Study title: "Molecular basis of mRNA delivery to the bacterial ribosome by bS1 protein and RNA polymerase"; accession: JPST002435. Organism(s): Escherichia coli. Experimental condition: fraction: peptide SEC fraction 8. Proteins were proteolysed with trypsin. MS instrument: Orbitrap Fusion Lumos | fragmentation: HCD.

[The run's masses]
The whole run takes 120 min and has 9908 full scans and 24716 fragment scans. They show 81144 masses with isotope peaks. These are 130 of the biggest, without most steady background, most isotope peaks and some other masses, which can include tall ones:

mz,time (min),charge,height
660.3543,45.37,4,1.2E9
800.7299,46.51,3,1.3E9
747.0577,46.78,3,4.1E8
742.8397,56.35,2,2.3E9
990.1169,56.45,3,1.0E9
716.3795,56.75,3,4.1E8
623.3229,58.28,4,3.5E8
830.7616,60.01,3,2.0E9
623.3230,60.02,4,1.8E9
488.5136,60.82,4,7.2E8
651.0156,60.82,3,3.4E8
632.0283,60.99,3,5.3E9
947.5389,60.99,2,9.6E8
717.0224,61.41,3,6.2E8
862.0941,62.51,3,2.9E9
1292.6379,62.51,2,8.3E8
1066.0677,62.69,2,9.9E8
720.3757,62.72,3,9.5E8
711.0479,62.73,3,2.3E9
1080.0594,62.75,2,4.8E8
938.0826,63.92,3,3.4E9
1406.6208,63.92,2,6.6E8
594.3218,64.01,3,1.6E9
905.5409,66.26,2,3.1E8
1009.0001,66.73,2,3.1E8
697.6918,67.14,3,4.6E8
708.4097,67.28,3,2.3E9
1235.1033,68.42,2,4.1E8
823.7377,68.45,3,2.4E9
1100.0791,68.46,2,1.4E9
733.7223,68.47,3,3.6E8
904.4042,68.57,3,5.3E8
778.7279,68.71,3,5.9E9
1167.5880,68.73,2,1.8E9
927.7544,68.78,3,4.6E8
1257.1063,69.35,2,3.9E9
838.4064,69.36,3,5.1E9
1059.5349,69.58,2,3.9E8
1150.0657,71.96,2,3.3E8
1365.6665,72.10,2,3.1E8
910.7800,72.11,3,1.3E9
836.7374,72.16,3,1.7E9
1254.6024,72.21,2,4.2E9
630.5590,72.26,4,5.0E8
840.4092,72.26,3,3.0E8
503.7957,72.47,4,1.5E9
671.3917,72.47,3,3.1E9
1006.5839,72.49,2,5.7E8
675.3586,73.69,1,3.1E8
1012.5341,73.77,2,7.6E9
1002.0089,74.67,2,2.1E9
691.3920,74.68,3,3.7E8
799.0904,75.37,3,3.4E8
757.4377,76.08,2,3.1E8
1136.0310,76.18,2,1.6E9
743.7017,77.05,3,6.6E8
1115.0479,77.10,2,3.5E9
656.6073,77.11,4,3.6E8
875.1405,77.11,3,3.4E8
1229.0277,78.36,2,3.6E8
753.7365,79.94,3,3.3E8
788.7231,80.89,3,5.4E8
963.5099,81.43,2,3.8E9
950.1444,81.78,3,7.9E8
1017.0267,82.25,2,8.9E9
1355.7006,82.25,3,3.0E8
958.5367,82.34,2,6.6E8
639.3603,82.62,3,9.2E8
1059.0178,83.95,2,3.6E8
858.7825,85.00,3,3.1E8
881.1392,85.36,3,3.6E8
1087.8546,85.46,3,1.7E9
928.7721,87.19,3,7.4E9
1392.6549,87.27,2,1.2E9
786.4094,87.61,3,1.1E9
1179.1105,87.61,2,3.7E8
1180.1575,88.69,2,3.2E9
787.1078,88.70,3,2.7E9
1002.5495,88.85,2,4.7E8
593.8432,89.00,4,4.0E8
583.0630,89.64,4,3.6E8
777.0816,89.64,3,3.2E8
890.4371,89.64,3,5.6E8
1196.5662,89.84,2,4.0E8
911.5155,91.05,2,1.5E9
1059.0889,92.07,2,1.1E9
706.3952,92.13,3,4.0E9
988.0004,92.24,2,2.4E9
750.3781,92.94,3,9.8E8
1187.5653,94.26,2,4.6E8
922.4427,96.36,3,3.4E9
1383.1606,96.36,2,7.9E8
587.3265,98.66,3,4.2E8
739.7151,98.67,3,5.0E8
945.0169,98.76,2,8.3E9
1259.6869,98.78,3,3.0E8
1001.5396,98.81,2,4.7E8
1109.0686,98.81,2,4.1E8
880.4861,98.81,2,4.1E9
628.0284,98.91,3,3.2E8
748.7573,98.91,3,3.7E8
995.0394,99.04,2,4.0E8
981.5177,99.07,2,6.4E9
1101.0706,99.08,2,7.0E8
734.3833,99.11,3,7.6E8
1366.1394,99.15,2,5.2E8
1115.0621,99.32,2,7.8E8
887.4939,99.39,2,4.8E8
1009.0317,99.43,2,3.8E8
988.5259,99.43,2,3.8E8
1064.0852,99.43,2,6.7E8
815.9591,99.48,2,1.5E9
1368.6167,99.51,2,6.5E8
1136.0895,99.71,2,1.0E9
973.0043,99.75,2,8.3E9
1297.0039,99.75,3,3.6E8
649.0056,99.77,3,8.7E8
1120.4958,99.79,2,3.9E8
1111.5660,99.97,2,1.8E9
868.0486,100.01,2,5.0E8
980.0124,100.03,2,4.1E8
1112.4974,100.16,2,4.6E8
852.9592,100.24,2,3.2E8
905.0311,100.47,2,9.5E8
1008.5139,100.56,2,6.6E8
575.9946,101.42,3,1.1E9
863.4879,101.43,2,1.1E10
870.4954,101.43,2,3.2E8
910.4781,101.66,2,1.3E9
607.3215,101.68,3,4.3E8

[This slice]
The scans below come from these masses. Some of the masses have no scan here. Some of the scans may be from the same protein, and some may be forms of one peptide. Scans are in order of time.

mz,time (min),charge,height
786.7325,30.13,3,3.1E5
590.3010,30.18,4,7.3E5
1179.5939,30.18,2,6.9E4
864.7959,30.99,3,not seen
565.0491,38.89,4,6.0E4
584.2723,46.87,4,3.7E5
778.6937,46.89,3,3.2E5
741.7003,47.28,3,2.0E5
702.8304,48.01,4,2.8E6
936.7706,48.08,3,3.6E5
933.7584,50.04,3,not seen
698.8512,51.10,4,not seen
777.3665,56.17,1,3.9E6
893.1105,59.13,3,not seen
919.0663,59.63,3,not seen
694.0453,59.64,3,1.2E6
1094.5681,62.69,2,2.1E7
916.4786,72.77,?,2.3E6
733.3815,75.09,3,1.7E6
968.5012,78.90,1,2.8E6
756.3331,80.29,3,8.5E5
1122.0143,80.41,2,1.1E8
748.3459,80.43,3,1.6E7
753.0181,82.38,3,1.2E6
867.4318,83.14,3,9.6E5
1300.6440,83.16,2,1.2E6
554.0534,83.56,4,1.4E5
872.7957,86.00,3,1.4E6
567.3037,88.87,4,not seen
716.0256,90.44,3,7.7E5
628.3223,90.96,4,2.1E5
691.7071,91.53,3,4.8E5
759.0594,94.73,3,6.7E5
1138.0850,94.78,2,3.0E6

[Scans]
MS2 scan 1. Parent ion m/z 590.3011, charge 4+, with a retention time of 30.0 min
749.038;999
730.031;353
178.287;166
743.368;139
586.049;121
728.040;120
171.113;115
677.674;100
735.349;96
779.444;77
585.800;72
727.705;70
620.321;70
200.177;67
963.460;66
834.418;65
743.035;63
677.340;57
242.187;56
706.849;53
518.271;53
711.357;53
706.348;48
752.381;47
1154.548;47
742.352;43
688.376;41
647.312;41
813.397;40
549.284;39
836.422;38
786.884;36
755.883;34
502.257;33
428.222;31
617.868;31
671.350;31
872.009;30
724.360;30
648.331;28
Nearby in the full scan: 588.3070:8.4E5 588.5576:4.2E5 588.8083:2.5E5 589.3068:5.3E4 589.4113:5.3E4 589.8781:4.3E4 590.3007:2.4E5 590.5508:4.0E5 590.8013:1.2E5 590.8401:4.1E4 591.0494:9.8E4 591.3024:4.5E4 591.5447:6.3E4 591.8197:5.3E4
Ion assignments: 549.284 [y4]; 620.321 [y5 +A]; 735.349 [y6 +D]; 834.418 [y7 +V]; 963.460 [y8 +E]; 647.312 [y11++ +SDK]; 752.381 [y13++ +PI]; 836.422 [y15++ +PA]; 648.331 [y17+++ +DR]; 677.340 [y18+++ +S]; 730.031 [y20+++ +GT]; 749.038 [y21+++ +G]; 171.113 [b2 +IG]; 428.222 [b9++]; 671.350 [y6-CH4SO]; 585.800 [parent-H2O++++]; 586.049 [parent-NH3++++]; 677.674 [y18+++ isotope]
Sequence: IGGTSDRPAPISDKEVDAIM(ox)NR - high
Source protein: Transcription termination/antitermination protein NusG (nusG, P0AFG1)

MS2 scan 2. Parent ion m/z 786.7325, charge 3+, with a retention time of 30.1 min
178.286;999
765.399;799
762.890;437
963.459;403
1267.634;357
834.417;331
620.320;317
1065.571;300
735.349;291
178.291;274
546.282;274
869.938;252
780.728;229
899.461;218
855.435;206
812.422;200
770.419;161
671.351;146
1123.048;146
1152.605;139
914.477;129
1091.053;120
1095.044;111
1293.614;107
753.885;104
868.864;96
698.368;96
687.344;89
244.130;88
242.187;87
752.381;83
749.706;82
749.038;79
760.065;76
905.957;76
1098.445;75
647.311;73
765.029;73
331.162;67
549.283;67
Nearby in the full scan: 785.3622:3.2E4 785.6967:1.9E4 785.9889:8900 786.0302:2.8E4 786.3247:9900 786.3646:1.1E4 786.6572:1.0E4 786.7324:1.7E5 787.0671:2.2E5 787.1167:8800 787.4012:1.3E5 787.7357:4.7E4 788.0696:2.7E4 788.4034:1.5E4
Same neutral mass as scan 1, in a different charge state and at about the same time. Recurring here: that scan's y4, y5, y6, y7, y8, y11++, y13++ and y21+++.
Ion assignments: 549.283 [y4]; 620.320 [y5 +A]; 735.349 [y6 +D]; 834.417 [y7 +V]; 963.459 [y8 +E]; 546.282 [y9++ +K]; 1293.614 [y11 +SD]; 647.311 [y11++]; 752.381 [y13++ +PI]; 914.477 [y16++ +RPA]; 1123.048 [y21++]; 749.038 [y21+++]; 687.344 [b7]; 855.435 [b9 +PA]; 1065.571 [b11 +PI]; 1152.605 [b12 +S]; 1267.634 [b13 +D]; 698.368 [b14++ +K]; 762.890 [b15++ +E]; 812.422 [b16++ +V]; 869.938 [b17++ +D]; 671.351 [y6-CH4SO]; 770.419 [y7-CH4SO]; 899.461 [y8-CH4SO]; 905.957 [y16-NH3++]; 1091.053 [y21-CH4SO++]; 753.885 [b15-H2O++]; 765.399 [parent-CH4SO+++]; 780.728 [parent-H2O+++]; 244.130 [int DK]; 331.162 [int SDK]
Sequence: IGGTSDRPAPISDKEVDAIM(ox)NR - high
Source protein: Transcription termination/antitermination protein NusG (nusG, P0AFG1)

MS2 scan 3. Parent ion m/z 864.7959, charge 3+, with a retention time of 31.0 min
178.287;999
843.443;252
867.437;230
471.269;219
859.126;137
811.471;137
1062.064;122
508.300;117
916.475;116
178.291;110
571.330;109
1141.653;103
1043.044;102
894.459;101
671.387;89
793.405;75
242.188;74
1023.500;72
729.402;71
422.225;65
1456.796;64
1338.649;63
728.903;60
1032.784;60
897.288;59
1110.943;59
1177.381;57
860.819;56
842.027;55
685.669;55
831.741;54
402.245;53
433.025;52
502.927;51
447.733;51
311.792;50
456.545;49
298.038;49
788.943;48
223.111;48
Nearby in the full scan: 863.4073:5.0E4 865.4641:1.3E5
Ion assignments: 471.269 [y4]; 793.405 [y7 +GQH]; 894.459 [y8 +T]; 447.733 [y8++]; 1023.500 [y9 +E]; 1338.649 [y12 +SDL]; 1043.044 [y19++]; 508.300 [b4]; 1141.653 [b10]; 571.330 [b10++]; 671.387 [b12++ +LS]; 1456.796 [b13 +D]; 728.903 [b13++]; 859.126 [parent-NH3+++]; 729.402 [b13++ isotope]
Sequence: TLHRPPPTLQLSDLETGQHPAQR - fairly high
Source protein: ATP-dependent DNA helicase RecG (recG, Q8XD86)

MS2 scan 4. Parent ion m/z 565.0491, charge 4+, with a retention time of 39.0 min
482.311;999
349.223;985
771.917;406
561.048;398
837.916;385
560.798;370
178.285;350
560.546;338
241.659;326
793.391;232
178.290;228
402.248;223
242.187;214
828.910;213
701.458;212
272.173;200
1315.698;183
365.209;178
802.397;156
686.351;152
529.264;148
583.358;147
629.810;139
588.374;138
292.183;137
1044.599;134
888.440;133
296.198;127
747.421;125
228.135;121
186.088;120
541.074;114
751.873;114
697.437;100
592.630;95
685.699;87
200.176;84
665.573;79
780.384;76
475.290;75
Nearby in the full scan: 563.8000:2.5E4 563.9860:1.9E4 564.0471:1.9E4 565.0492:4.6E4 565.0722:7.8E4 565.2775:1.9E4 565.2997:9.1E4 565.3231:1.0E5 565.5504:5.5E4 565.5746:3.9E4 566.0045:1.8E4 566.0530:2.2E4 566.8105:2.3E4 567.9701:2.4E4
Ion assignments: 272.173 [y2 +PR]; 482.311 [y4 +PI]; 241.659 [y4++]; 583.358 [y5 +T]; 292.183 [y5++]; 186.088 [b2 +GQ]; 629.810 [b11++]; 686.351 [b12++ +I]; 751.873 [b13++ +M]; 802.397 [b14++ +T]; 837.916 [b15++ +A]; 888.440 [b16++ +T]; 592.630 [b16+++]; 793.391 [b14-H2O++]; 828.910 [b15-H2O++]; 560.546 [parent-H2O++++]; 560.798 [parent-NH3++++]; 561.048 [parent-NH3++++ isotope]
Sequence: GQQQGFHPHQLIMTATPIPR - fairly high
Source protein: ATP-dependent DNA helicase RecG (recG, Q8XD86)

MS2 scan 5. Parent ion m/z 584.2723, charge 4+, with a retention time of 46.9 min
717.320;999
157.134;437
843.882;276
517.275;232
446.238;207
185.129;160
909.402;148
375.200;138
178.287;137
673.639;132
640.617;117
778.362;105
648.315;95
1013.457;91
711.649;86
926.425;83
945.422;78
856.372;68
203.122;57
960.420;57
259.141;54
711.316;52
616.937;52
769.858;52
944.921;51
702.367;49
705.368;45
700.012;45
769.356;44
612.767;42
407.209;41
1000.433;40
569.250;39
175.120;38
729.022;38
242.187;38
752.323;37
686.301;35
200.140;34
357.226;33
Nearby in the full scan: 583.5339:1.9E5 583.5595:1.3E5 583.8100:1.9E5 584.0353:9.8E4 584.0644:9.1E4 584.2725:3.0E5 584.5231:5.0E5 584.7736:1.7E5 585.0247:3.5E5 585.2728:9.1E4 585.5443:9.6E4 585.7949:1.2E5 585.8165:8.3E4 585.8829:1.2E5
Ion assignments: 175.120 [y1 +R]; 375.200 [y3 +AE]; 446.238 [y4 +A]; 517.275 [y5 +A]; 259.141 [y5++]; 648.315 [y6 +M]; 926.425 [y8 +FM]; 1013.457 [y9 +S]; 856.372 [y15++]; 616.937 [y16+++ +H]; 960.420 [y17++ +A]; 640.617 [y17+++]; 673.639 [y18+++ +V]; 717.320 [y19+++ +M]; 185.129 [b2 +AI]; 778.362 [b14++]; 843.882 [b15++ +M]; 909.402 [b16++ +M]; 944.921 [b17++ +A]; 769.356 [b14-H2O++]; 157.134 [a2]; 769.858 [b14-H2O++ isotope]; 945.422 [b17++ isotope]
Sequence: AIMVAHNANFDHSFMMAAAER - high
Source protein: Ribonuclease T (rnt, P66682)

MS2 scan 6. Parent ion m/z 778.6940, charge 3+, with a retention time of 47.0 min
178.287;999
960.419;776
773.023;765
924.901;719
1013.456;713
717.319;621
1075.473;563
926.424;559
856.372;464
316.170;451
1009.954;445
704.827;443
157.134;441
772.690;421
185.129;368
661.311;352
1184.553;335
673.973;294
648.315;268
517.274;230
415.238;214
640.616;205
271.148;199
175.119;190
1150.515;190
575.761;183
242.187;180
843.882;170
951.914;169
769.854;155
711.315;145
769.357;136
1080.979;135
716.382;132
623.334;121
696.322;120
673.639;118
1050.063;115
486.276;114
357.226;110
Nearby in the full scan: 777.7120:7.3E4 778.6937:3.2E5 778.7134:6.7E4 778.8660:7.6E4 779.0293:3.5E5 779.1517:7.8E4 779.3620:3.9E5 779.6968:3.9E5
The same neutral mass as scan 5, at another charge and at about the same time. The peaks in common include that scan's y5, y6, y8, y9, y15++, y17++, y18+++ and y19+++.
Ion assignments: 175.119 [y1 +R]; 517.274 [y5]; 648.315 [y6 +M]; 926.424 [y8 +FM]; 1013.456 [y9 +S]; 1150.515 [y10 +H]; 575.761 [y10++]; 856.372 [y15++]; 924.901 [y16++ +H]; 960.419 [y17++ +A]; 1009.954 [y18++ +V]; 673.639 [y18+++]; 1075.473 [y19++ +M]; 717.319 [y19+++]; 185.129 [b2 +AI]; 316.170 [b3 +M]; 415.238 [b4 +V]; 486.276 [b5 +A]; 623.334 [b6 +H]; 1184.553 [b11]; 661.311 [b12++ +H]; 704.827 [b13++ +S]; 843.882 [b15++ +FM]; 951.914 [y17-NH3++]; 769.357 [b14-H2O++]; 769.854 [b14-NH3++]; 157.134 [a2]; 772.690 [parent-H2O+++]; 773.023 [parent-NH3+++]
Sequence: AIMVAHNANFDHSFMMAAAER - high
Source protein: Ribonuclease T (rnt, P66682)

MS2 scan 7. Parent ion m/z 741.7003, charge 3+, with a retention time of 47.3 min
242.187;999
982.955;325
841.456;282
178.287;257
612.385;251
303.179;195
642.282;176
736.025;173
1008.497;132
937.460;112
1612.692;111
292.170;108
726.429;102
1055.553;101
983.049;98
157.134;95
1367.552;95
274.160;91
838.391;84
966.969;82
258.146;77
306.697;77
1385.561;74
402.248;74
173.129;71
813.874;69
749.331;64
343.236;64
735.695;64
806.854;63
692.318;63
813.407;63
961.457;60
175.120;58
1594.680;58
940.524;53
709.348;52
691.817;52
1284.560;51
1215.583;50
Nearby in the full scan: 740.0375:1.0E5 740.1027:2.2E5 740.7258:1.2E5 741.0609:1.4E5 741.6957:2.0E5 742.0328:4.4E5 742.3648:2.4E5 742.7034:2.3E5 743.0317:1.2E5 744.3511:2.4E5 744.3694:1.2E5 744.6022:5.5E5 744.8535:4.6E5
Ion assignments: 175.120 [y1 +R]; 303.179 [y3 +GA]; 402.248 [y4 +V]; 612.385 [y6 +PL]; 306.697 [y6++]; 726.429 [y7 +N]; 841.456 [y8 +D]; 940.524 [y9 +V]; 1055.553 [y10 +D]; 1215.583 [y11 +C(cam)]; 709.348 [b6]; 838.391 [b7 +E]; 937.460 [b8 +V]; 1008.497 [b9 +A]; 642.282 [b11++ +C(cam)D]; 691.817 [b12++ +V]; 749.331 [b13++ +D]; 692.318 [b6-NH3]; 1594.680 [b14-NH3]; 157.134 [a2]; 735.695 [parent-H2O+++]; 736.025 [parent-NH3+++]
Sequence: LANC(cam)HIEVAC(cam)DVDNPLVGAR - fairly high
Source protein: Glycerate 3-kinase (glxK, P77364)

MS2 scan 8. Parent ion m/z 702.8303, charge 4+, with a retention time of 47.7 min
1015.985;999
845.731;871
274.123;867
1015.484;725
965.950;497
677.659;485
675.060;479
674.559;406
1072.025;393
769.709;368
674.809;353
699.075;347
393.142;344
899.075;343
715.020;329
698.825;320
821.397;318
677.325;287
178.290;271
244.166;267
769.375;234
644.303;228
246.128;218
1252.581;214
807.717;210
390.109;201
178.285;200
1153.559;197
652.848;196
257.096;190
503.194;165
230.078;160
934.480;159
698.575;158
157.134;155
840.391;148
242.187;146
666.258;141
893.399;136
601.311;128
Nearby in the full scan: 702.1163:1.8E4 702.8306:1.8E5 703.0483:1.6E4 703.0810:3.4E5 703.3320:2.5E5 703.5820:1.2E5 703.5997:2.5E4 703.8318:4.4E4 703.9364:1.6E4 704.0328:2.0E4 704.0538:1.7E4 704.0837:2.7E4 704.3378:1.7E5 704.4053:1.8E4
Ion assignments: 244.166 [y2 +PK]; 601.311 [y5 +HGY]; 821.397 [y7 +GY]; 934.480 [y8 +L]; 1252.581 [y11 +SAC(cam)]; 965.950 [y17++]; 644.303 [y17+++]; 1015.484 [y18++ +V]; 677.325 [y18+++]; 1072.025 [y19++ +I]; 715.020 [y19+++]; 1153.559 [y20++ +Y]; 769.375 [y20+++]; 807.717 [y21+++ +D]; 845.731 [y22+++ +N]; 899.075 [y23+++ +C(cam)]; 674.559 [y23++++]; 274.123 [b2 +IC(cam)]; 503.194 [b4 +ND]; 666.258 [b5 +Y]; 246.128 [a2]; 698.575 [parent-NH3++++]; 230.078 [int ND]; 390.109 [int C(cam)ND]; 393.142 [int NDY]; 674.809 [y23++++ isotope]; 675.060 [y23++++ 2nd isotope]; 677.659 [y18+++ isotope]; 698.825 [parent-NH3++++ isotope]; 699.075 [parent-NH3++++ 2nd isotope]; 769.709 [y20+++ isotope]; 1015.985 [y18++ isotope]
Sequence: IC(cam)NDYIVNEQHAVSAC(cam)LGYHGYPK - high
Source protein: Methionine aminopeptidase (map, P0AE20)

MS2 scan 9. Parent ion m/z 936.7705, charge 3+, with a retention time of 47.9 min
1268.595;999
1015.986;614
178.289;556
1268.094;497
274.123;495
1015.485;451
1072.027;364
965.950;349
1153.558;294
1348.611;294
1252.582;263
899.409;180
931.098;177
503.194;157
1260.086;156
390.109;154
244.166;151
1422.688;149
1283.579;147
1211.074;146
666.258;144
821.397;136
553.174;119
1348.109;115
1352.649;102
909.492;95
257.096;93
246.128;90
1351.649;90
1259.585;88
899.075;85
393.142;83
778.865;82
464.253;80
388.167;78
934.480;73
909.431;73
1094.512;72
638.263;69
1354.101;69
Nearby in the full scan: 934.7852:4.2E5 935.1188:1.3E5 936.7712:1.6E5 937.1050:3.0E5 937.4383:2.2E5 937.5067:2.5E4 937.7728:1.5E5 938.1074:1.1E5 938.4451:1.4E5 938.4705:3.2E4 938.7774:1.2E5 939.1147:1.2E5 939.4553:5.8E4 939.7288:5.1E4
Same neutral mass as scan 8, at another charge and at about the same time. Recurring here: scan 8's y7, y8, y11, y17++, y18++, y19++, y20++ and y23+++.
Ion assignments: 244.166 [y2 +PK]; 464.253 [y4 +GY]; 821.397 [y7 +GYH]; 934.480 [y8 +L]; 1094.512 [y9 +C(cam)]; 1252.582 [y11 +SA]; 1351.649 [y12 +V]; 1422.688 [y13 +A]; 965.950 [y17++]; 1015.485 [y18++ +V]; 1072.027 [y19++ +I]; 1153.558 [y20++ +Y]; 1211.074 [y21++ +D]; 1268.094 [y22++ +N]; 1348.109 [y23++ +C(cam)]; 899.075 [y23+++]; 274.123 [b2 +IC(cam)]; 388.167 [b3 +N]; 503.194 [b4 +D]; 666.258 [b5 +Y]; 778.865 [b13++]; 1259.585 [y22-NH3++]; 246.128 [a2]; 638.263 [a5]; 931.098 [parent-NH3+++]; 390.109 [int C(cam)ND]; 393.142 [int NDY]; 553.174 [int C(cam)NDY]; 899.409 [y23+++ isotope]; 1015.986 [y18++ isotope]; 1260.086 [y22-NH3++ isotope]; 1268.595 [y22++ isotope]; 1348.611 [y23++ isotope]; 1352.649 [y12 isotope]
Sequence: IC(cam)NDYIVNEQHAVSAC(cam)LGYHGYPK - high
Source protein: Methionine aminopeptidase (map, P0AE20)

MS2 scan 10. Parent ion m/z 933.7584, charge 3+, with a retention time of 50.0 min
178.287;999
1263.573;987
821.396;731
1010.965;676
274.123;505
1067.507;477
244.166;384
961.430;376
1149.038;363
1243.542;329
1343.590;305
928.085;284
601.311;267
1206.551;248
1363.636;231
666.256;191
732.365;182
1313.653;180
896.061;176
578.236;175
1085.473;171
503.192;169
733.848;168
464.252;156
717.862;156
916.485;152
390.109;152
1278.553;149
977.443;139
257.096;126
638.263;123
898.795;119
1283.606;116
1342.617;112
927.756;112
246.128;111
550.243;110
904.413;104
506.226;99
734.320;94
Compared with scan 9, the neutral mass is about 9.04 Da lighter. Shared peaks include that scan's b2, b4, b5, y2, y4 and y7. Moved by the same mass, divided by the ion's charge: that scan's y9 to 1085.473, y11 to 1243.542, y12 to 1342.617, y17++ to 961.430, y18++ to 1010.965.
Ion assignments: 244.166 [y2 +PK]; 464.252 [y4 +GY]; 601.311 [y5 +H]; 821.396 [y7 +GY]; 1085.473 [y9 +C(triox)L]; 1243.542 [y11 +SA]; 1342.617 [y12 +V]; 904.413 [y16++]; 961.430 [y17++ +N]; 1010.965 [y18++ +V]; 1067.507 [y19++ +I]; 1149.038 [y20++ +Y]; 1206.551 [y21++ +D]; 1263.573 [y22++ +N]; 1343.590 [y23++ +C(cam)]; 896.061 [y23+++]; 274.123 [b2 +IC(cam)]; 503.192 [b4 +ND]; 666.256 [b5 +Y]; 1278.553 [b22++]; 246.128 [a2]; 638.263 [a5]; 927.756 [parent-H2O+++]; 928.085 [parent-NH3+++]; 390.109 [int C(cam)ND]; 506.226 [int NDYI]
Sequence: IC(cam)NDYIVNEQHAVSAC(triox)LGYHGYPK - fairly high
Source protein: Methionine aminopeptidase (map, P0AE20)

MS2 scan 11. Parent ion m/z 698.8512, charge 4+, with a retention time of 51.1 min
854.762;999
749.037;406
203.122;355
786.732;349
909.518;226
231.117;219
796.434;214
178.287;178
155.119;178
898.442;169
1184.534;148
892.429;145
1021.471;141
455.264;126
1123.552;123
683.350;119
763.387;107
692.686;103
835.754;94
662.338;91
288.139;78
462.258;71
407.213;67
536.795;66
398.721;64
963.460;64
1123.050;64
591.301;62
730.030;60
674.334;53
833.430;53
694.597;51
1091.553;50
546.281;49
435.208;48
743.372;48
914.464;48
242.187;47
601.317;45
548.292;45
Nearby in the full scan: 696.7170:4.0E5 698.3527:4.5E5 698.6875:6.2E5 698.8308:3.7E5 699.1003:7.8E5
Compared with scan 2, the neutral mass is about 434.20 Da heavier. The peaks in common include scan 2's y8, y9++, y21++ and y21+++.
Ion assignments: 963.460 [y8]; 1091.553 [y9 +K]; 546.281 [y9++]; 730.030 [y20+++]; 1123.050 [y21++ +G]; 749.037 [y21+++]; 786.732 [y22+++ +I]; 835.754 [y23+++ +F]; 854.762 [y24+++ +G]; 898.442 [y25+++ +M]; 231.117 [b2 +VM]; 288.139 [b3 +G]; 435.208 [b4 +F]; 548.292 [b5 +I]; 662.338 [b7 +GG]; 763.387 [b8 +T]; 743.372 [y13-H2O++]; 203.122 [a2]; 407.213 [a4]; 694.597 [parent-NH3++++]; 1123.552 [y21++ isotope]
Sequence: VMGFIGGTSDRPAPISDKEVDAIM(ox)NR - fairly high
Source protein: Transcription termination/antitermination protein NusG (nusG, P0AFG1)
Likely co-fragmented peptide: RPASEAALLYEETAESVEK (3+), giving 462.258 [y4]; 591.301 [y5]; 683.350 [b7]; 796.434 [b8]; 892.429 [y8]; 909.518 [b9]; 1021.471 [y9]; 1184.534 [y10]

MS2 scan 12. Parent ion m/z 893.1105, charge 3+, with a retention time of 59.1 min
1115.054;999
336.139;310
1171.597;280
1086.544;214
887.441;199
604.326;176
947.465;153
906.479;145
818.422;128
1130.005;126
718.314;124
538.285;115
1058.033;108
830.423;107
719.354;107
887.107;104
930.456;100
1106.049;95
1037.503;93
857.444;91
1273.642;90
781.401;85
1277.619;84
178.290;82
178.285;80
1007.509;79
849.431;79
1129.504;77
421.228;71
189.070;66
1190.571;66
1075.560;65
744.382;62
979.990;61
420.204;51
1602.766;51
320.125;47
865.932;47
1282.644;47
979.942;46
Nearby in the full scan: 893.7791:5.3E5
Ion assignments: 420.204 [y3 +MNR]; 604.326 [y5 +AI]; 719.354 [y6 +D]; 818.422 [y7 +V]; 947.465 [y8 +E]; 1075.560 [y9 +K]; 538.285 [y9++]; 1277.619 [y11 +SD]; 906.479 [y16++]; 1007.509 [y18++ +SD]; 1058.033 [y19++ +T]; 1086.544 [y20++ +G]; 1115.054 [y21++ +G]; 1171.597 [y22++ +I]; 781.401 [y22+++]; 830.423 [y23+++ +F]; 1273.642 [y24++ +G]; 849.431 [y24+++]; 189.070 [b2 +MG]; 336.139 [b3 +F]; 1190.571 [b12]; 1602.766 [b16]; 865.932 [b17++ +K]; 930.456 [b18++ +E]; 979.990 [b19++ +V]; 1037.503 [b20++ +D]; 1106.049 [y21-H2O++]; 887.107 [parent-H2O+++]; 887.441 [parent-NH3+++]
Sequence: MGFIGGTSDRPAPISDKEVDAIMNR - high
Source protein: Transcription termination/antitermination protein NusG (nusG, P0AFG1)

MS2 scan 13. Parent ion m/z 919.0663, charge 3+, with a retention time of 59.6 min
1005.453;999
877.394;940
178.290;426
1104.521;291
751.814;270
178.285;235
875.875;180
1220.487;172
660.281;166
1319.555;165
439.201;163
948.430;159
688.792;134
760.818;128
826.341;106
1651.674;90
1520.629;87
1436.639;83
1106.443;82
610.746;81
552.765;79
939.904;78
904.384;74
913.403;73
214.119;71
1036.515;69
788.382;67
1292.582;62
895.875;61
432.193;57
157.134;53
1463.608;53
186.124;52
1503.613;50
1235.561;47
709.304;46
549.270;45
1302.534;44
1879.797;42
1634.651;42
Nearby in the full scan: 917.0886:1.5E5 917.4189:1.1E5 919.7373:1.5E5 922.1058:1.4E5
Ion assignments: 549.270 [y5]; 709.304 [y6 +C(cam)]; 877.394 [y8 +PA]; 439.201 [y8++]; 948.430 [y9 +A]; 1005.453 [y10 +G]; 1104.521 [y11 +V]; 552.765 [y11++]; 1235.561 [y12 +M]; 1292.582 [y13 +G]; 1436.639 [y15 +GS]; 214.119 [b2 +NV]; 1106.443 [b10]; 1220.487 [b11 +N]; 1319.555 [b12 +V]; 1463.608 [b14 +GS]; 1520.629 [b15 +G]; 1651.674 [b16 +M]; 1302.534 [b12-NH3]; 1503.613 [b15-NH3]; 1634.651 [b16-NH3]; 186.124 [a2]
Sequence: NVGSFDNNDE(me)NVGSGMVGAPAC(cam)GDVMK - very low; or NVGSFDNND(me)ENVGSGMVGAPAC(cam)GDVMK - very low; or NVGSFD(me)NNDENVGSGMVGAPAC(cam)GDVMK - very low
The fragments leave the site open.
Source protein: Iron-sulfur cluster assembly scaffold protein IscU (iscU, P0ACD6), if the peptide is right

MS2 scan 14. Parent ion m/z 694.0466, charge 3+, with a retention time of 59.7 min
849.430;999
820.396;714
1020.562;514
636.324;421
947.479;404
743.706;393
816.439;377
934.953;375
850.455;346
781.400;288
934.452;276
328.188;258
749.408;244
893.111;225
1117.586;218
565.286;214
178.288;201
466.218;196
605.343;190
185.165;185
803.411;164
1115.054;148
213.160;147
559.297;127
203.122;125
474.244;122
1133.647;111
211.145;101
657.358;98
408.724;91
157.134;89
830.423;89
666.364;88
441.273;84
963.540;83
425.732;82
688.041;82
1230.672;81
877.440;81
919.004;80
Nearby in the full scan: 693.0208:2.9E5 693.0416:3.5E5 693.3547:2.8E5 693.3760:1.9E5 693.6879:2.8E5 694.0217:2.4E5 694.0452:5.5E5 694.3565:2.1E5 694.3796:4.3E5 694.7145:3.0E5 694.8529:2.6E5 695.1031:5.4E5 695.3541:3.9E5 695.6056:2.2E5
Ion assignments: 466.218 [y4]; 565.286 [y5 +V]; 636.324 [y6 +A]; 749.408 [y7 +I]; 850.455 [y8 +T]; 425.732 [y8++]; 963.540 [y9 +L]; 1020.562 [y10 +G]; 1133.647 [y11 +I]; 919.004 [y17++]; 605.343 [b5]; 816.439 [b7 +PN]; 408.724 [b7++]; 947.479 [b8 +M]; 474.244 [b8++]; 1117.586 [b10 +IG]; 559.297 [b10++]; 1230.672 [b11 +L]; 666.364 [b12++ +T]; 803.411 [y15-NH3++]; 657.358 [b12-H2O++]; 688.041 [parent-H2O+++]
Sequence: RSTIFPNMIGLTIAVHN(-nh3)GR - medium
Source protein: Small ribosomal subunit protein uS19 (rpsS, P0A7U5), if the peptide is right

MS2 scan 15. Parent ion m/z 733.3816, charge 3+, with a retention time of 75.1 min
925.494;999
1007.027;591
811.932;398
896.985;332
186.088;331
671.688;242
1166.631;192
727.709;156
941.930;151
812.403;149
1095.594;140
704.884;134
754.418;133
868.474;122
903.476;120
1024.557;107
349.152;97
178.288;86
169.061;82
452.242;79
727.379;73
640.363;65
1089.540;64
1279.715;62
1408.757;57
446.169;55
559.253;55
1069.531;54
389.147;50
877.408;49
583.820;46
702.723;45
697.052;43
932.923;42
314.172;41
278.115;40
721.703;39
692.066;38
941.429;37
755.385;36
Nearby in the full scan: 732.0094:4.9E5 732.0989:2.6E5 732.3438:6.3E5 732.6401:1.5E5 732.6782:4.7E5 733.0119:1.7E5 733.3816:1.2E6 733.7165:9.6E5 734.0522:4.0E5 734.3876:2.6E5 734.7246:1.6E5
Ion assignments: 755.385 [y6]; 812.403 [y7 +G]; 925.494 [y8 +I]; 1024.557 [y9 +V]; 1095.594 [y10 +A]; 1166.631 [y11 +A]; 583.820 [y11++]; 1279.715 [y12 +I]; 640.363 [y12++]; 1408.757 [y13 +E]; 704.884 [y13++]; 754.418 [y14++ +V]; 811.932 [y15++ +D]; 868.474 [y16++ +L]; 896.985 [y17++ +G]; 1007.027 [y19++ +YG]; 671.688 [y19+++]; 186.088 [b2 +AN]; 349.152 [b3 +Y]; 169.061 [b2-NH3]; 389.147 [b4-NH3]; 446.169 [b5-NH3]; 559.253 [b6-NH3]; 727.379 [parent-H2O+++]; 727.709 [parent-NH3+++]; 278.115 [int NY]; 314.172 [int EIA]
Sequence: ANYGGLDVEIAAVIGNHDTLR - high
Source protein: Formyltetrahydrofolate deformylase (purU, P37051)

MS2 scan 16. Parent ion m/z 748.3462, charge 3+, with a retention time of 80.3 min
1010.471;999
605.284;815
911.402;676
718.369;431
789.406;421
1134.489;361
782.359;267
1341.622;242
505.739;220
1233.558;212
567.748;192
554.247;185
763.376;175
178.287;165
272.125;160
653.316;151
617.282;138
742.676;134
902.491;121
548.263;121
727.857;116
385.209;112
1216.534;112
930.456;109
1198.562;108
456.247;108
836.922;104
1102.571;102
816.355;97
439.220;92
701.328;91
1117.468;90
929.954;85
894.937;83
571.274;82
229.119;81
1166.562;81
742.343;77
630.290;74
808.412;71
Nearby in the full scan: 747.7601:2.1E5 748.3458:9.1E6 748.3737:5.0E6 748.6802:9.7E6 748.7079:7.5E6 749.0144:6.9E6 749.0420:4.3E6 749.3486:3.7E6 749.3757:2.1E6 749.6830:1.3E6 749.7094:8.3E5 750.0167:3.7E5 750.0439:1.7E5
Ion assignments: 439.220 [y3 +YEK]; 554.247 [y4 +D]; 653.316 [y5 +V]; 782.359 [y6 +E]; 911.402 [y7 +E]; 1010.471 [y8 +V]; 505.739 [y8++]; 1166.562 [y10 +GV]; 630.290 [b6]; 701.328 [b7 +A]; 816.355 [b8 +D]; 1134.489 [b11 +FNG]; 1233.558 [b12 +V]; 1117.468 [b11-NH3]; 1216.534 [b12-NH3]; 742.343 [parent-H2O+++]; 742.676 [parent-NH3+++]; 229.119 [int VE]; 385.209 [int GVVE]
Sequence: VNDGPFADFNGVVEEVDYEK - high
Source protein: Transcription termination/antitermination protein NusG (nusG, P0AFG1)

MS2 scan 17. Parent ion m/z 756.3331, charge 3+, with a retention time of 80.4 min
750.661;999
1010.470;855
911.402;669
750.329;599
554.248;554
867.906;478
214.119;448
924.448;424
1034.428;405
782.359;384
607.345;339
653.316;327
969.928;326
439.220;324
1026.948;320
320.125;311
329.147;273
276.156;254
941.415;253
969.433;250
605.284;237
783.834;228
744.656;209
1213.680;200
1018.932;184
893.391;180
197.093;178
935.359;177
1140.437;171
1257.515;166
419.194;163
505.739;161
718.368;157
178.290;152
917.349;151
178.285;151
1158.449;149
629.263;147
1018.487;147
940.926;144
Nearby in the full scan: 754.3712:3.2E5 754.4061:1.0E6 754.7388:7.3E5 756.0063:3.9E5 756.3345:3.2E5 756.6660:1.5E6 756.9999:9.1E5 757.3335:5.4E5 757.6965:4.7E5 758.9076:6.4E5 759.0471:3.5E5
Ion assignments: -
Sequence: unidentified

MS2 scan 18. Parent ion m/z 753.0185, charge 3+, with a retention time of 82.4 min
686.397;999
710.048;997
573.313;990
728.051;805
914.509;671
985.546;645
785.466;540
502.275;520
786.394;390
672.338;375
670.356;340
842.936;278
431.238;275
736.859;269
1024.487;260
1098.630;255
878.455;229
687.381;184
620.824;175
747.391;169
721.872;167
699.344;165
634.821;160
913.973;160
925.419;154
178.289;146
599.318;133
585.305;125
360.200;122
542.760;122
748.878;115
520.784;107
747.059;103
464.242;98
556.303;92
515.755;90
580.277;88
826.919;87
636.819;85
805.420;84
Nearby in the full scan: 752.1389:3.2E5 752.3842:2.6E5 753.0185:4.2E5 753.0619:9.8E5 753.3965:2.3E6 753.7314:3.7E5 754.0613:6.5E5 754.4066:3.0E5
Ion assignments: -
Sequence: not identified

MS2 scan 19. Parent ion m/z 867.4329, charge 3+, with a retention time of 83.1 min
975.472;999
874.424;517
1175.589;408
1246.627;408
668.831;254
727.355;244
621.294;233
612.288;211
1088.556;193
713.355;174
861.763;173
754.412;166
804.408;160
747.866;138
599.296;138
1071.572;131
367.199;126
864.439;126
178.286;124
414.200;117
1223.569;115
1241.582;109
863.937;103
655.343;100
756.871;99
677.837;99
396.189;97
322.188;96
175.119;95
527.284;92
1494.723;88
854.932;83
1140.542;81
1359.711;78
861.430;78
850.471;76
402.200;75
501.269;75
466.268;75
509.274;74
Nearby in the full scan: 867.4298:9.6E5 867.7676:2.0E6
Ion assignments: 175.119 [y1 +R]; 322.188 [y2 +F]; 599.296 [y4 +NY]; 727.355 [y5 +Q]; 874.424 [y6 +F]; 975.472 [y7 +T]; 1088.556 [y8 +I]; 1175.589 [y9 +S]; 1246.627 [y10 +A]; 1359.711 [y11 +L]; 414.200 [b4]; 527.284 [b5 +I]; 655.343 [b6 +Q]; 1140.542 [b10]; 1241.582 [b11 +T]; 396.189 [b4-H2O]; 509.274 [b5-H2O]; 1223.569 [b11-H2O]; 1494.723 [b14-H2O]; 861.430 [parent-H2O+++]; 861.763 [parent-NH3+++]
Sequence: EGVQIQNENQTLASITFQNYFR - high
Source protein: Protein translocase subunit SecA (secA, P10408)

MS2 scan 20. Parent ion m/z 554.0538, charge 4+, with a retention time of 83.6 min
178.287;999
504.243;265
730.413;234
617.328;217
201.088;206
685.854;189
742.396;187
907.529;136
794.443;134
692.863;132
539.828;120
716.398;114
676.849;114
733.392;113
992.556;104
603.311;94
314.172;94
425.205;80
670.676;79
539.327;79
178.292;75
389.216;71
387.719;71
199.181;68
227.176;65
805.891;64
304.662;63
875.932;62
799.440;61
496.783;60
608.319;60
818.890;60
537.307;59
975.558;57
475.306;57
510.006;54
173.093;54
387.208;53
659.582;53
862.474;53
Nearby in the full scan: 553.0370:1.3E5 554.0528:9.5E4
Ion assignments: 389.216 [y3 +E(me)AR]; 504.243 [y4 +D]; 617.328 [y5 +I]; 730.413 [y6 +L]; 685.854 [b12++]; 742.396 [b13++ +I]; 676.849 [b12-H2O++]; 733.392 [b13-H2O++]
Sequence: KLHYALVDEVDSILIDE(me)AR - very low
Source protein: Protein translocase subunit SecA (secA, P10408), if the peptide is right

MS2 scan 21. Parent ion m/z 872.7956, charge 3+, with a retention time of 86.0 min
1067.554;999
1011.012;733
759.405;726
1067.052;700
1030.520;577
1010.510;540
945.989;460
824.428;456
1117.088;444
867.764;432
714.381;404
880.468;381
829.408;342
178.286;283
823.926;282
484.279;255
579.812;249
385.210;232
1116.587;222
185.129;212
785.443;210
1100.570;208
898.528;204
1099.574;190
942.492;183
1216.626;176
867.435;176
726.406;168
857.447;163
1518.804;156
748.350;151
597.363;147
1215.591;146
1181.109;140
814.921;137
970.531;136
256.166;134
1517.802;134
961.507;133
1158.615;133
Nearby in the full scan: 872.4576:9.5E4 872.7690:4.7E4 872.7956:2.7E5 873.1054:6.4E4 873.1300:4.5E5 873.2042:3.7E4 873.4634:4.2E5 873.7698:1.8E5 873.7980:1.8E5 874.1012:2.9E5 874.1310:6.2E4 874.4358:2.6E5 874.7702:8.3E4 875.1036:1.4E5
Ion assignments: 1030.520 [y10]; 1158.615 [y11 +K]; 579.812 [y11++]; 1517.802 [y14 +PYV]; 759.405 [y14++]; 823.926 [y15++ +E]; 880.468 [y16++ +I]; 945.989 [y17++ +M]; 1010.510 [y18++ +E]; 1067.052 [y19++ +L]; 1116.587 [y20++ +V]; 1181.109 [y21++ +E]; 1216.626 [y22++ +A]; 185.129 [b2 +LA]; 256.166 [b3 +A]; 385.210 [b4 +E]; 484.279 [b5 +V]; 597.363 [b6 +L]; 726.406 [b7 +E]; 857.447 [b8 +M]; 970.531 [b9 +I]; 1099.574 [b10 +E]; 814.921 [y15-H2O++]; 824.428 [y15++ isotope]; 1011.012 [y18++ isotope]; 1067.554 [y19++ isotope]; 1100.570 [b10 isotope]; 1117.088 [y20++ isotope]; 1518.804 [y14 isotope]
Sequence: LAAEVLEMIEPYVKPGVSTGELDR - fairly high
Source protein: Methionine aminopeptidase (map, P0AE20)

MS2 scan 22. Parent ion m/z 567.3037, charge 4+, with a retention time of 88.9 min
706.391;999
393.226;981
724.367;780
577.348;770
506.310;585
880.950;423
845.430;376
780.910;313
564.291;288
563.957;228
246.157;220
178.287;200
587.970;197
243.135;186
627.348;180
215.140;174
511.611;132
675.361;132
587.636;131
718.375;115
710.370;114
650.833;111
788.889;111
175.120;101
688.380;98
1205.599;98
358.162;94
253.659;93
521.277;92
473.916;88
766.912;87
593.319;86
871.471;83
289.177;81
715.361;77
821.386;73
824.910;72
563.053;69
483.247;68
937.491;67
Ion assignments: 175.120 [y1 +R]; 246.157 [y2 +A]; 393.226 [y3 +F]; 506.310 [y4 +L]; 253.659 [y4++]; 577.348 [y5 +A]; 289.177 [y5++]; 706.391 [y6 +E]; 675.361 [y17+++]; 718.375 [y18+++ +E]; 243.135 [b2 +IE]; 358.162 [b3 +D]; 627.348 [b5 +LR]; 871.471 [b7 +PF]; 593.319 [b10++ +KAD]; 650.833 [b11++ +D]; 724.367 [b12++ +F]; 483.247 [b12+++]; 780.910 [b13++ +I]; 845.430 [b14++ +E]; 563.957 [b14+++]; 880.950 [b15++ +A]; 587.636 [b15+++]; 937.491 [b16++ +L]; 688.380 [y6-H2O]; 715.361 [b12-H2O++]; 215.140 [a2]; 563.053 [parent-NH3++++]; 564.291 [b14+++ isotope]; 587.970 [b15+++ isotope]
Sequence: IEDLRPFKADDFIEALFAR - high
Source protein: Signal recognition particle receptor FtsY (ftsY, P10121)

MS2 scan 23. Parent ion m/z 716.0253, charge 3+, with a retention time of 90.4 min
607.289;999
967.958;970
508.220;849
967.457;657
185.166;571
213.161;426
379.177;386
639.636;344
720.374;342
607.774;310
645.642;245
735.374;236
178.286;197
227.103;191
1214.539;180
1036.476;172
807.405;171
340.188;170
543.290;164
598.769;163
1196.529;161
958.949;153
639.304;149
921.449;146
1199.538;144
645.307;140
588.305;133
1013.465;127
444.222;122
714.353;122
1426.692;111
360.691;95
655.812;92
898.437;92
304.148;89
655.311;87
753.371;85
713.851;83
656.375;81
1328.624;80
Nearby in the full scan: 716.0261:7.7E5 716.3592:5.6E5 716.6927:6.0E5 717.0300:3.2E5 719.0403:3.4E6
Ion assignments: 379.177 [y3 +GM(ox)R]; 508.220 [y4 +E]; 607.289 [y5 +V]; 304.148 [y5++]; 720.374 [y6 +L]; 360.691 [y6++]; 807.405 [y7 +S]; 921.449 [y8 +N]; 1036.476 [y9 +D]; 1199.538 [y10 +Y]; 967.457 [y16++]; 645.307 [y16+++]; 213.161 [b2 +IV]; 1426.692 [b12]; 444.222 [y4-CH4SO]; 543.290 [y5-CH4SO]; 656.375 [y6-CH4SO]; 958.949 [y16-NH3++]; 185.166 [a2]; 227.103 [int PE]; 340.188 [int PEL]; 588.305 [int PELTF]; 735.374 [int PELTFF]; 645.642 [y16+++ isotope]; 967.958 [y16++ isotope]
Sequence: IVPELTFFYDNSLVEGM(ox)R - high
Source protein: Ribosome-binding factor A (rbfA, P0A7G4)

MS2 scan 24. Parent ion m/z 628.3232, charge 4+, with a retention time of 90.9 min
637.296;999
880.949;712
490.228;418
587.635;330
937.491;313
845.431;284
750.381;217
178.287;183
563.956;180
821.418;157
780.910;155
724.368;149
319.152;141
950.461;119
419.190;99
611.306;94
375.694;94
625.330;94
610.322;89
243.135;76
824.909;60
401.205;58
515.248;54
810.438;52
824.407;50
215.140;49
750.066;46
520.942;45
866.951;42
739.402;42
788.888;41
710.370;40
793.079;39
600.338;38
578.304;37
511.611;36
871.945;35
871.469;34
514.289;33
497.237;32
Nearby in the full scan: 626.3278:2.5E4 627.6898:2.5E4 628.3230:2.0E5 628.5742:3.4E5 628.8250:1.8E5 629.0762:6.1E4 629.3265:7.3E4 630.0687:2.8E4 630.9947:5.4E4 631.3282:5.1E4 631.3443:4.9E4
Relative to scan 22, this peptide measures about 244.08 Da heavier. The peaks in common include that scan's b7, b12++, b13++, b14++, b14+++, b15++, b15+++ and b16++. Moved by the same mass, divided by the ion's charge: scan 22's y1 to 419.190 (y3 here), y2 to 490.228 (y4 here), y3 to 637.296 (y5 here), y4 to 750.381 (y6 here), y4++ to 375.694 (y6++ here).
Ion assignments: 419.190 [y3 +RED]; 490.228 [y4 +A]; 637.296 [y5 +F]; 319.152 [y5++]; 750.381 [y6 +L]; 375.694 [y6++]; 821.418 [y7 +A]; 950.461 [y8 +E]; 243.135 [b2 +IE]; 871.469 [b7]; 724.368 [b12++]; 780.910 [b13++ +I]; 520.942 [b13+++]; 845.431 [b14++ +E]; 563.956 [b14+++]; 880.949 [b15++ +A]; 587.635 [b15+++]; 937.491 [b16++ +L]; 625.330 [b16+++]; 750.066 [b19+++ +FAR]; 793.079 [b20+++ +E]; 610.322 [b5-NH3]; 871.945 [b15-H2O++]; 215.140 [a2]
Sequence: IEDLRPFKADDFIEALFARED - high
Source protein: Signal recognition particle receptor FtsY (ftsY, P10121)

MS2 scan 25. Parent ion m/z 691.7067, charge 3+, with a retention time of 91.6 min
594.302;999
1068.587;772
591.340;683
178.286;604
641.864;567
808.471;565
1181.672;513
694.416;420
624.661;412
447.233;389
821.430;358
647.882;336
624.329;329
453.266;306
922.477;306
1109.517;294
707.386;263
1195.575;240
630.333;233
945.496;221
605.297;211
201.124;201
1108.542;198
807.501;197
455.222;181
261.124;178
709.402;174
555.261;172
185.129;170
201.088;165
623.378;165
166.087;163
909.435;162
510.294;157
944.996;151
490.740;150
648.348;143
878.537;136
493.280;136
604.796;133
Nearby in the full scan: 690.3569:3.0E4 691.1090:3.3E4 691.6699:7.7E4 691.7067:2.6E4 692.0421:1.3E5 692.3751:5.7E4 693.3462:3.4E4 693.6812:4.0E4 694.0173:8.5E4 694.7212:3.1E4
Ion assignments: 447.233 [y4]; 594.302 [y5 +F]; 707.386 [y6 +L]; 821.430 [y7 +N]; 922.477 [y8 +T]; 1108.542 [y10 +GE]; 1195.575 [y11 +S]; 944.996 [y18++]; 630.333 [y18+++]; 185.129 [b2 +LA]; 694.416 [b7]; 807.501 [b8 +L]; 878.537 [b9 +A]; 510.294 [int PLAEV]; 623.378 [int PLAEVL]; 945.496 [y18++ isotope]
Sequence: LAPLAEVLASGETNLFNSAR - high
Source protein: Glycerate 3-kinase (glxK, P77364)

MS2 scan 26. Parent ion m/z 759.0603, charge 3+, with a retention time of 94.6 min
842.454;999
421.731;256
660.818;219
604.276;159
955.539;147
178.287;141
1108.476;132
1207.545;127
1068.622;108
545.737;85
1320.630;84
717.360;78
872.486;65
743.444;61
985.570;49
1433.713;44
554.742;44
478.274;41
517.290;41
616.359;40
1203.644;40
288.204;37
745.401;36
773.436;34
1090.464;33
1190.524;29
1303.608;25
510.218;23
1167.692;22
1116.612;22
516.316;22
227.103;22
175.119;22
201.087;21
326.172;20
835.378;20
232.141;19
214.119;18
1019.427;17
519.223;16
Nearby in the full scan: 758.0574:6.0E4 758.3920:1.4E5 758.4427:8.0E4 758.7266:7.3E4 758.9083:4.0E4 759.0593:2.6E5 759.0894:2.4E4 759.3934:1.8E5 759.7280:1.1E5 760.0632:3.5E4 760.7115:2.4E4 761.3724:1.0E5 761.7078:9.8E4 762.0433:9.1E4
Ion assignments: 175.119 [y1 +R]; 232.141 [y2 +G]; 517.290 [y4 +WV]; 616.359 [y5 +V]; 745.401 [y6 +E]; 842.454 [y7 +P]; 421.731 [y7++]; 955.539 [y8 +L]; 478.274 [y8++]; 1068.622 [y9 +L]; 1167.692 [y10 +V]; 214.119 [b2 +VN]; 835.378 [b7]; 1108.476 [b10 +DSA]; 1207.545 [b11 +V]; 1320.630 [b12 +L]; 1433.713 [b13 +L]; 1019.427 [b9-H2O]; 1090.464 [b10-H2O]; 1190.524 [b11-NH3]; 1303.608 [b12-NH3]; 227.103 [int PE]; 326.172 [int PEV]
Sequence: VNSFC(cam)NIDSAVLLPEVWVGR - high
Source protein: Glucose-1-phosphate adenylyltransferase (glgC, P0A6V3)

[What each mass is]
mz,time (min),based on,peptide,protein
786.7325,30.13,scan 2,IGGTSDRPAPISDKEVDAIM(ox)NR,nusG
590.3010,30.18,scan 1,IGGTSDRPAPISDKEVDAIM(ox)NR,nusG
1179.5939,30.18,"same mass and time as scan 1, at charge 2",IGGTSDRPAPISDKEVDAIM(ox)NR,nusG
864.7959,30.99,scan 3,TLHRPPPTLQLSDLETGQHPAQR,recG
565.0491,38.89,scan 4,GQQQGFHPHQLIMTATPIPR,recG
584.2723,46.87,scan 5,AIMVAHNANFDHSFMMAAAER,rnt
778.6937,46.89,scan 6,AIMVAHNANFDHSFMMAAAER,rnt
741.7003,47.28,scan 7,LANC(cam)HIEVAC(cam)DVDNPLVGAR,glxK
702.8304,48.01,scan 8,IC(cam)NDYIVNEQHAVSAC(cam)LGYHGYPK,map
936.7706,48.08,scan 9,IC(cam)NDYIVNEQHAVSAC(cam)LGYHGYPK,map
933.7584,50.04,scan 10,IC(cam)NDYIVNEQHAVSAC(triox)LGYHGYPK,map
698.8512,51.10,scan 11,VMGFIGGTSDRPAPISDKEVDAIM(ox)NR,nusG
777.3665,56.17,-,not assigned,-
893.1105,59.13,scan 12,MGFIGGTSDRPAPISDKEVDAIMNR,nusG
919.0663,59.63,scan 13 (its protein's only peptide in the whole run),NVGSFDNNDE(me)NVGSGMVGAPAC(cam)GDVMK (only a guess),"iscU, if the peptide is right (rests on one peptide)"
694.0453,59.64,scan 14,RSTIFPNMIGLTIAVHN(-nh3)GR (uncertain),"rpsS, if the peptide is right"
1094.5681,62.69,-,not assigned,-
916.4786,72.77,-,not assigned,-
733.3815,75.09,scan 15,ANYGGLDVEIAAVIGNHDTLR,purU
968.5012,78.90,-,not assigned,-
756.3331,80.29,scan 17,not assigned,-
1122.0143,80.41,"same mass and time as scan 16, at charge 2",VNDGPFADFNGVVEEVDYEK,nusG
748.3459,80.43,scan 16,VNDGPFADFNGVVEEVDYEK,nusG
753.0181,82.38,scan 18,not assigned,-
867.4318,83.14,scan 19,EGVQIQNENQTLASITFQNYFR,secA
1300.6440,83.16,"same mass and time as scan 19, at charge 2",EGVQIQNENQTLASITFQNYFR,secA
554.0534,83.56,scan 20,KLHYALVDEVDSILIDE(me)AR (only a guess),"secA, if the peptide is right"
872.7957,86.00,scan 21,LAAEVLEMIEPYVKPGVSTGELDR,map
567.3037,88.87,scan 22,IEDLRPFKADDFIEALFAR,ftsY
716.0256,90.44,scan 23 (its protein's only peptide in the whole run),IVPELTFFYDNSLVEGM(ox)R,rbfA (rests on one peptide)
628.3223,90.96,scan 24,IEDLRPFKADDFIEALFARED,ftsY
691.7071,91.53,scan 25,LAPLAEVLASGETNLFNSAR,glxK
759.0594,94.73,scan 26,VNSFC(cam)NIDSAVLLPEVWVGR,glgC
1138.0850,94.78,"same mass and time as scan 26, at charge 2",VNSFC(cam)NIDSAVLLPEVWVGR,glgC

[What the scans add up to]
- Scans 1, 2, 11, 12 and 16: 4 peptides of Transcription termination/antitermination protein NusG (nusG, P0AFG1). These scans cover residues 89-114 and 136-155 of its 181 residues.
- Scans 3 and 4: 2 peptides of ATP-dependent DNA helicase RecG (recG, Q8XD86). These scans cover residues 200-222 and 414-433 of its 693 residues.
- Scans 7 and 25: 2 peptides of Glycerate 3-kinase (glxK, P77364). These scans cover residues 183-202 and 348-367 of its 381 residues.
- Scans 8, 9, 10 and 21: 2 peptides of Methionine aminopeptidase (map, P0AE20). These scans cover residues 20-67 of its 264 residues.
- Scans 22 and 24: 2 peptides of Signal recognition particle receptor FtsY (ftsY, P10121). These scans cover residues 477-497 of its 497 residues.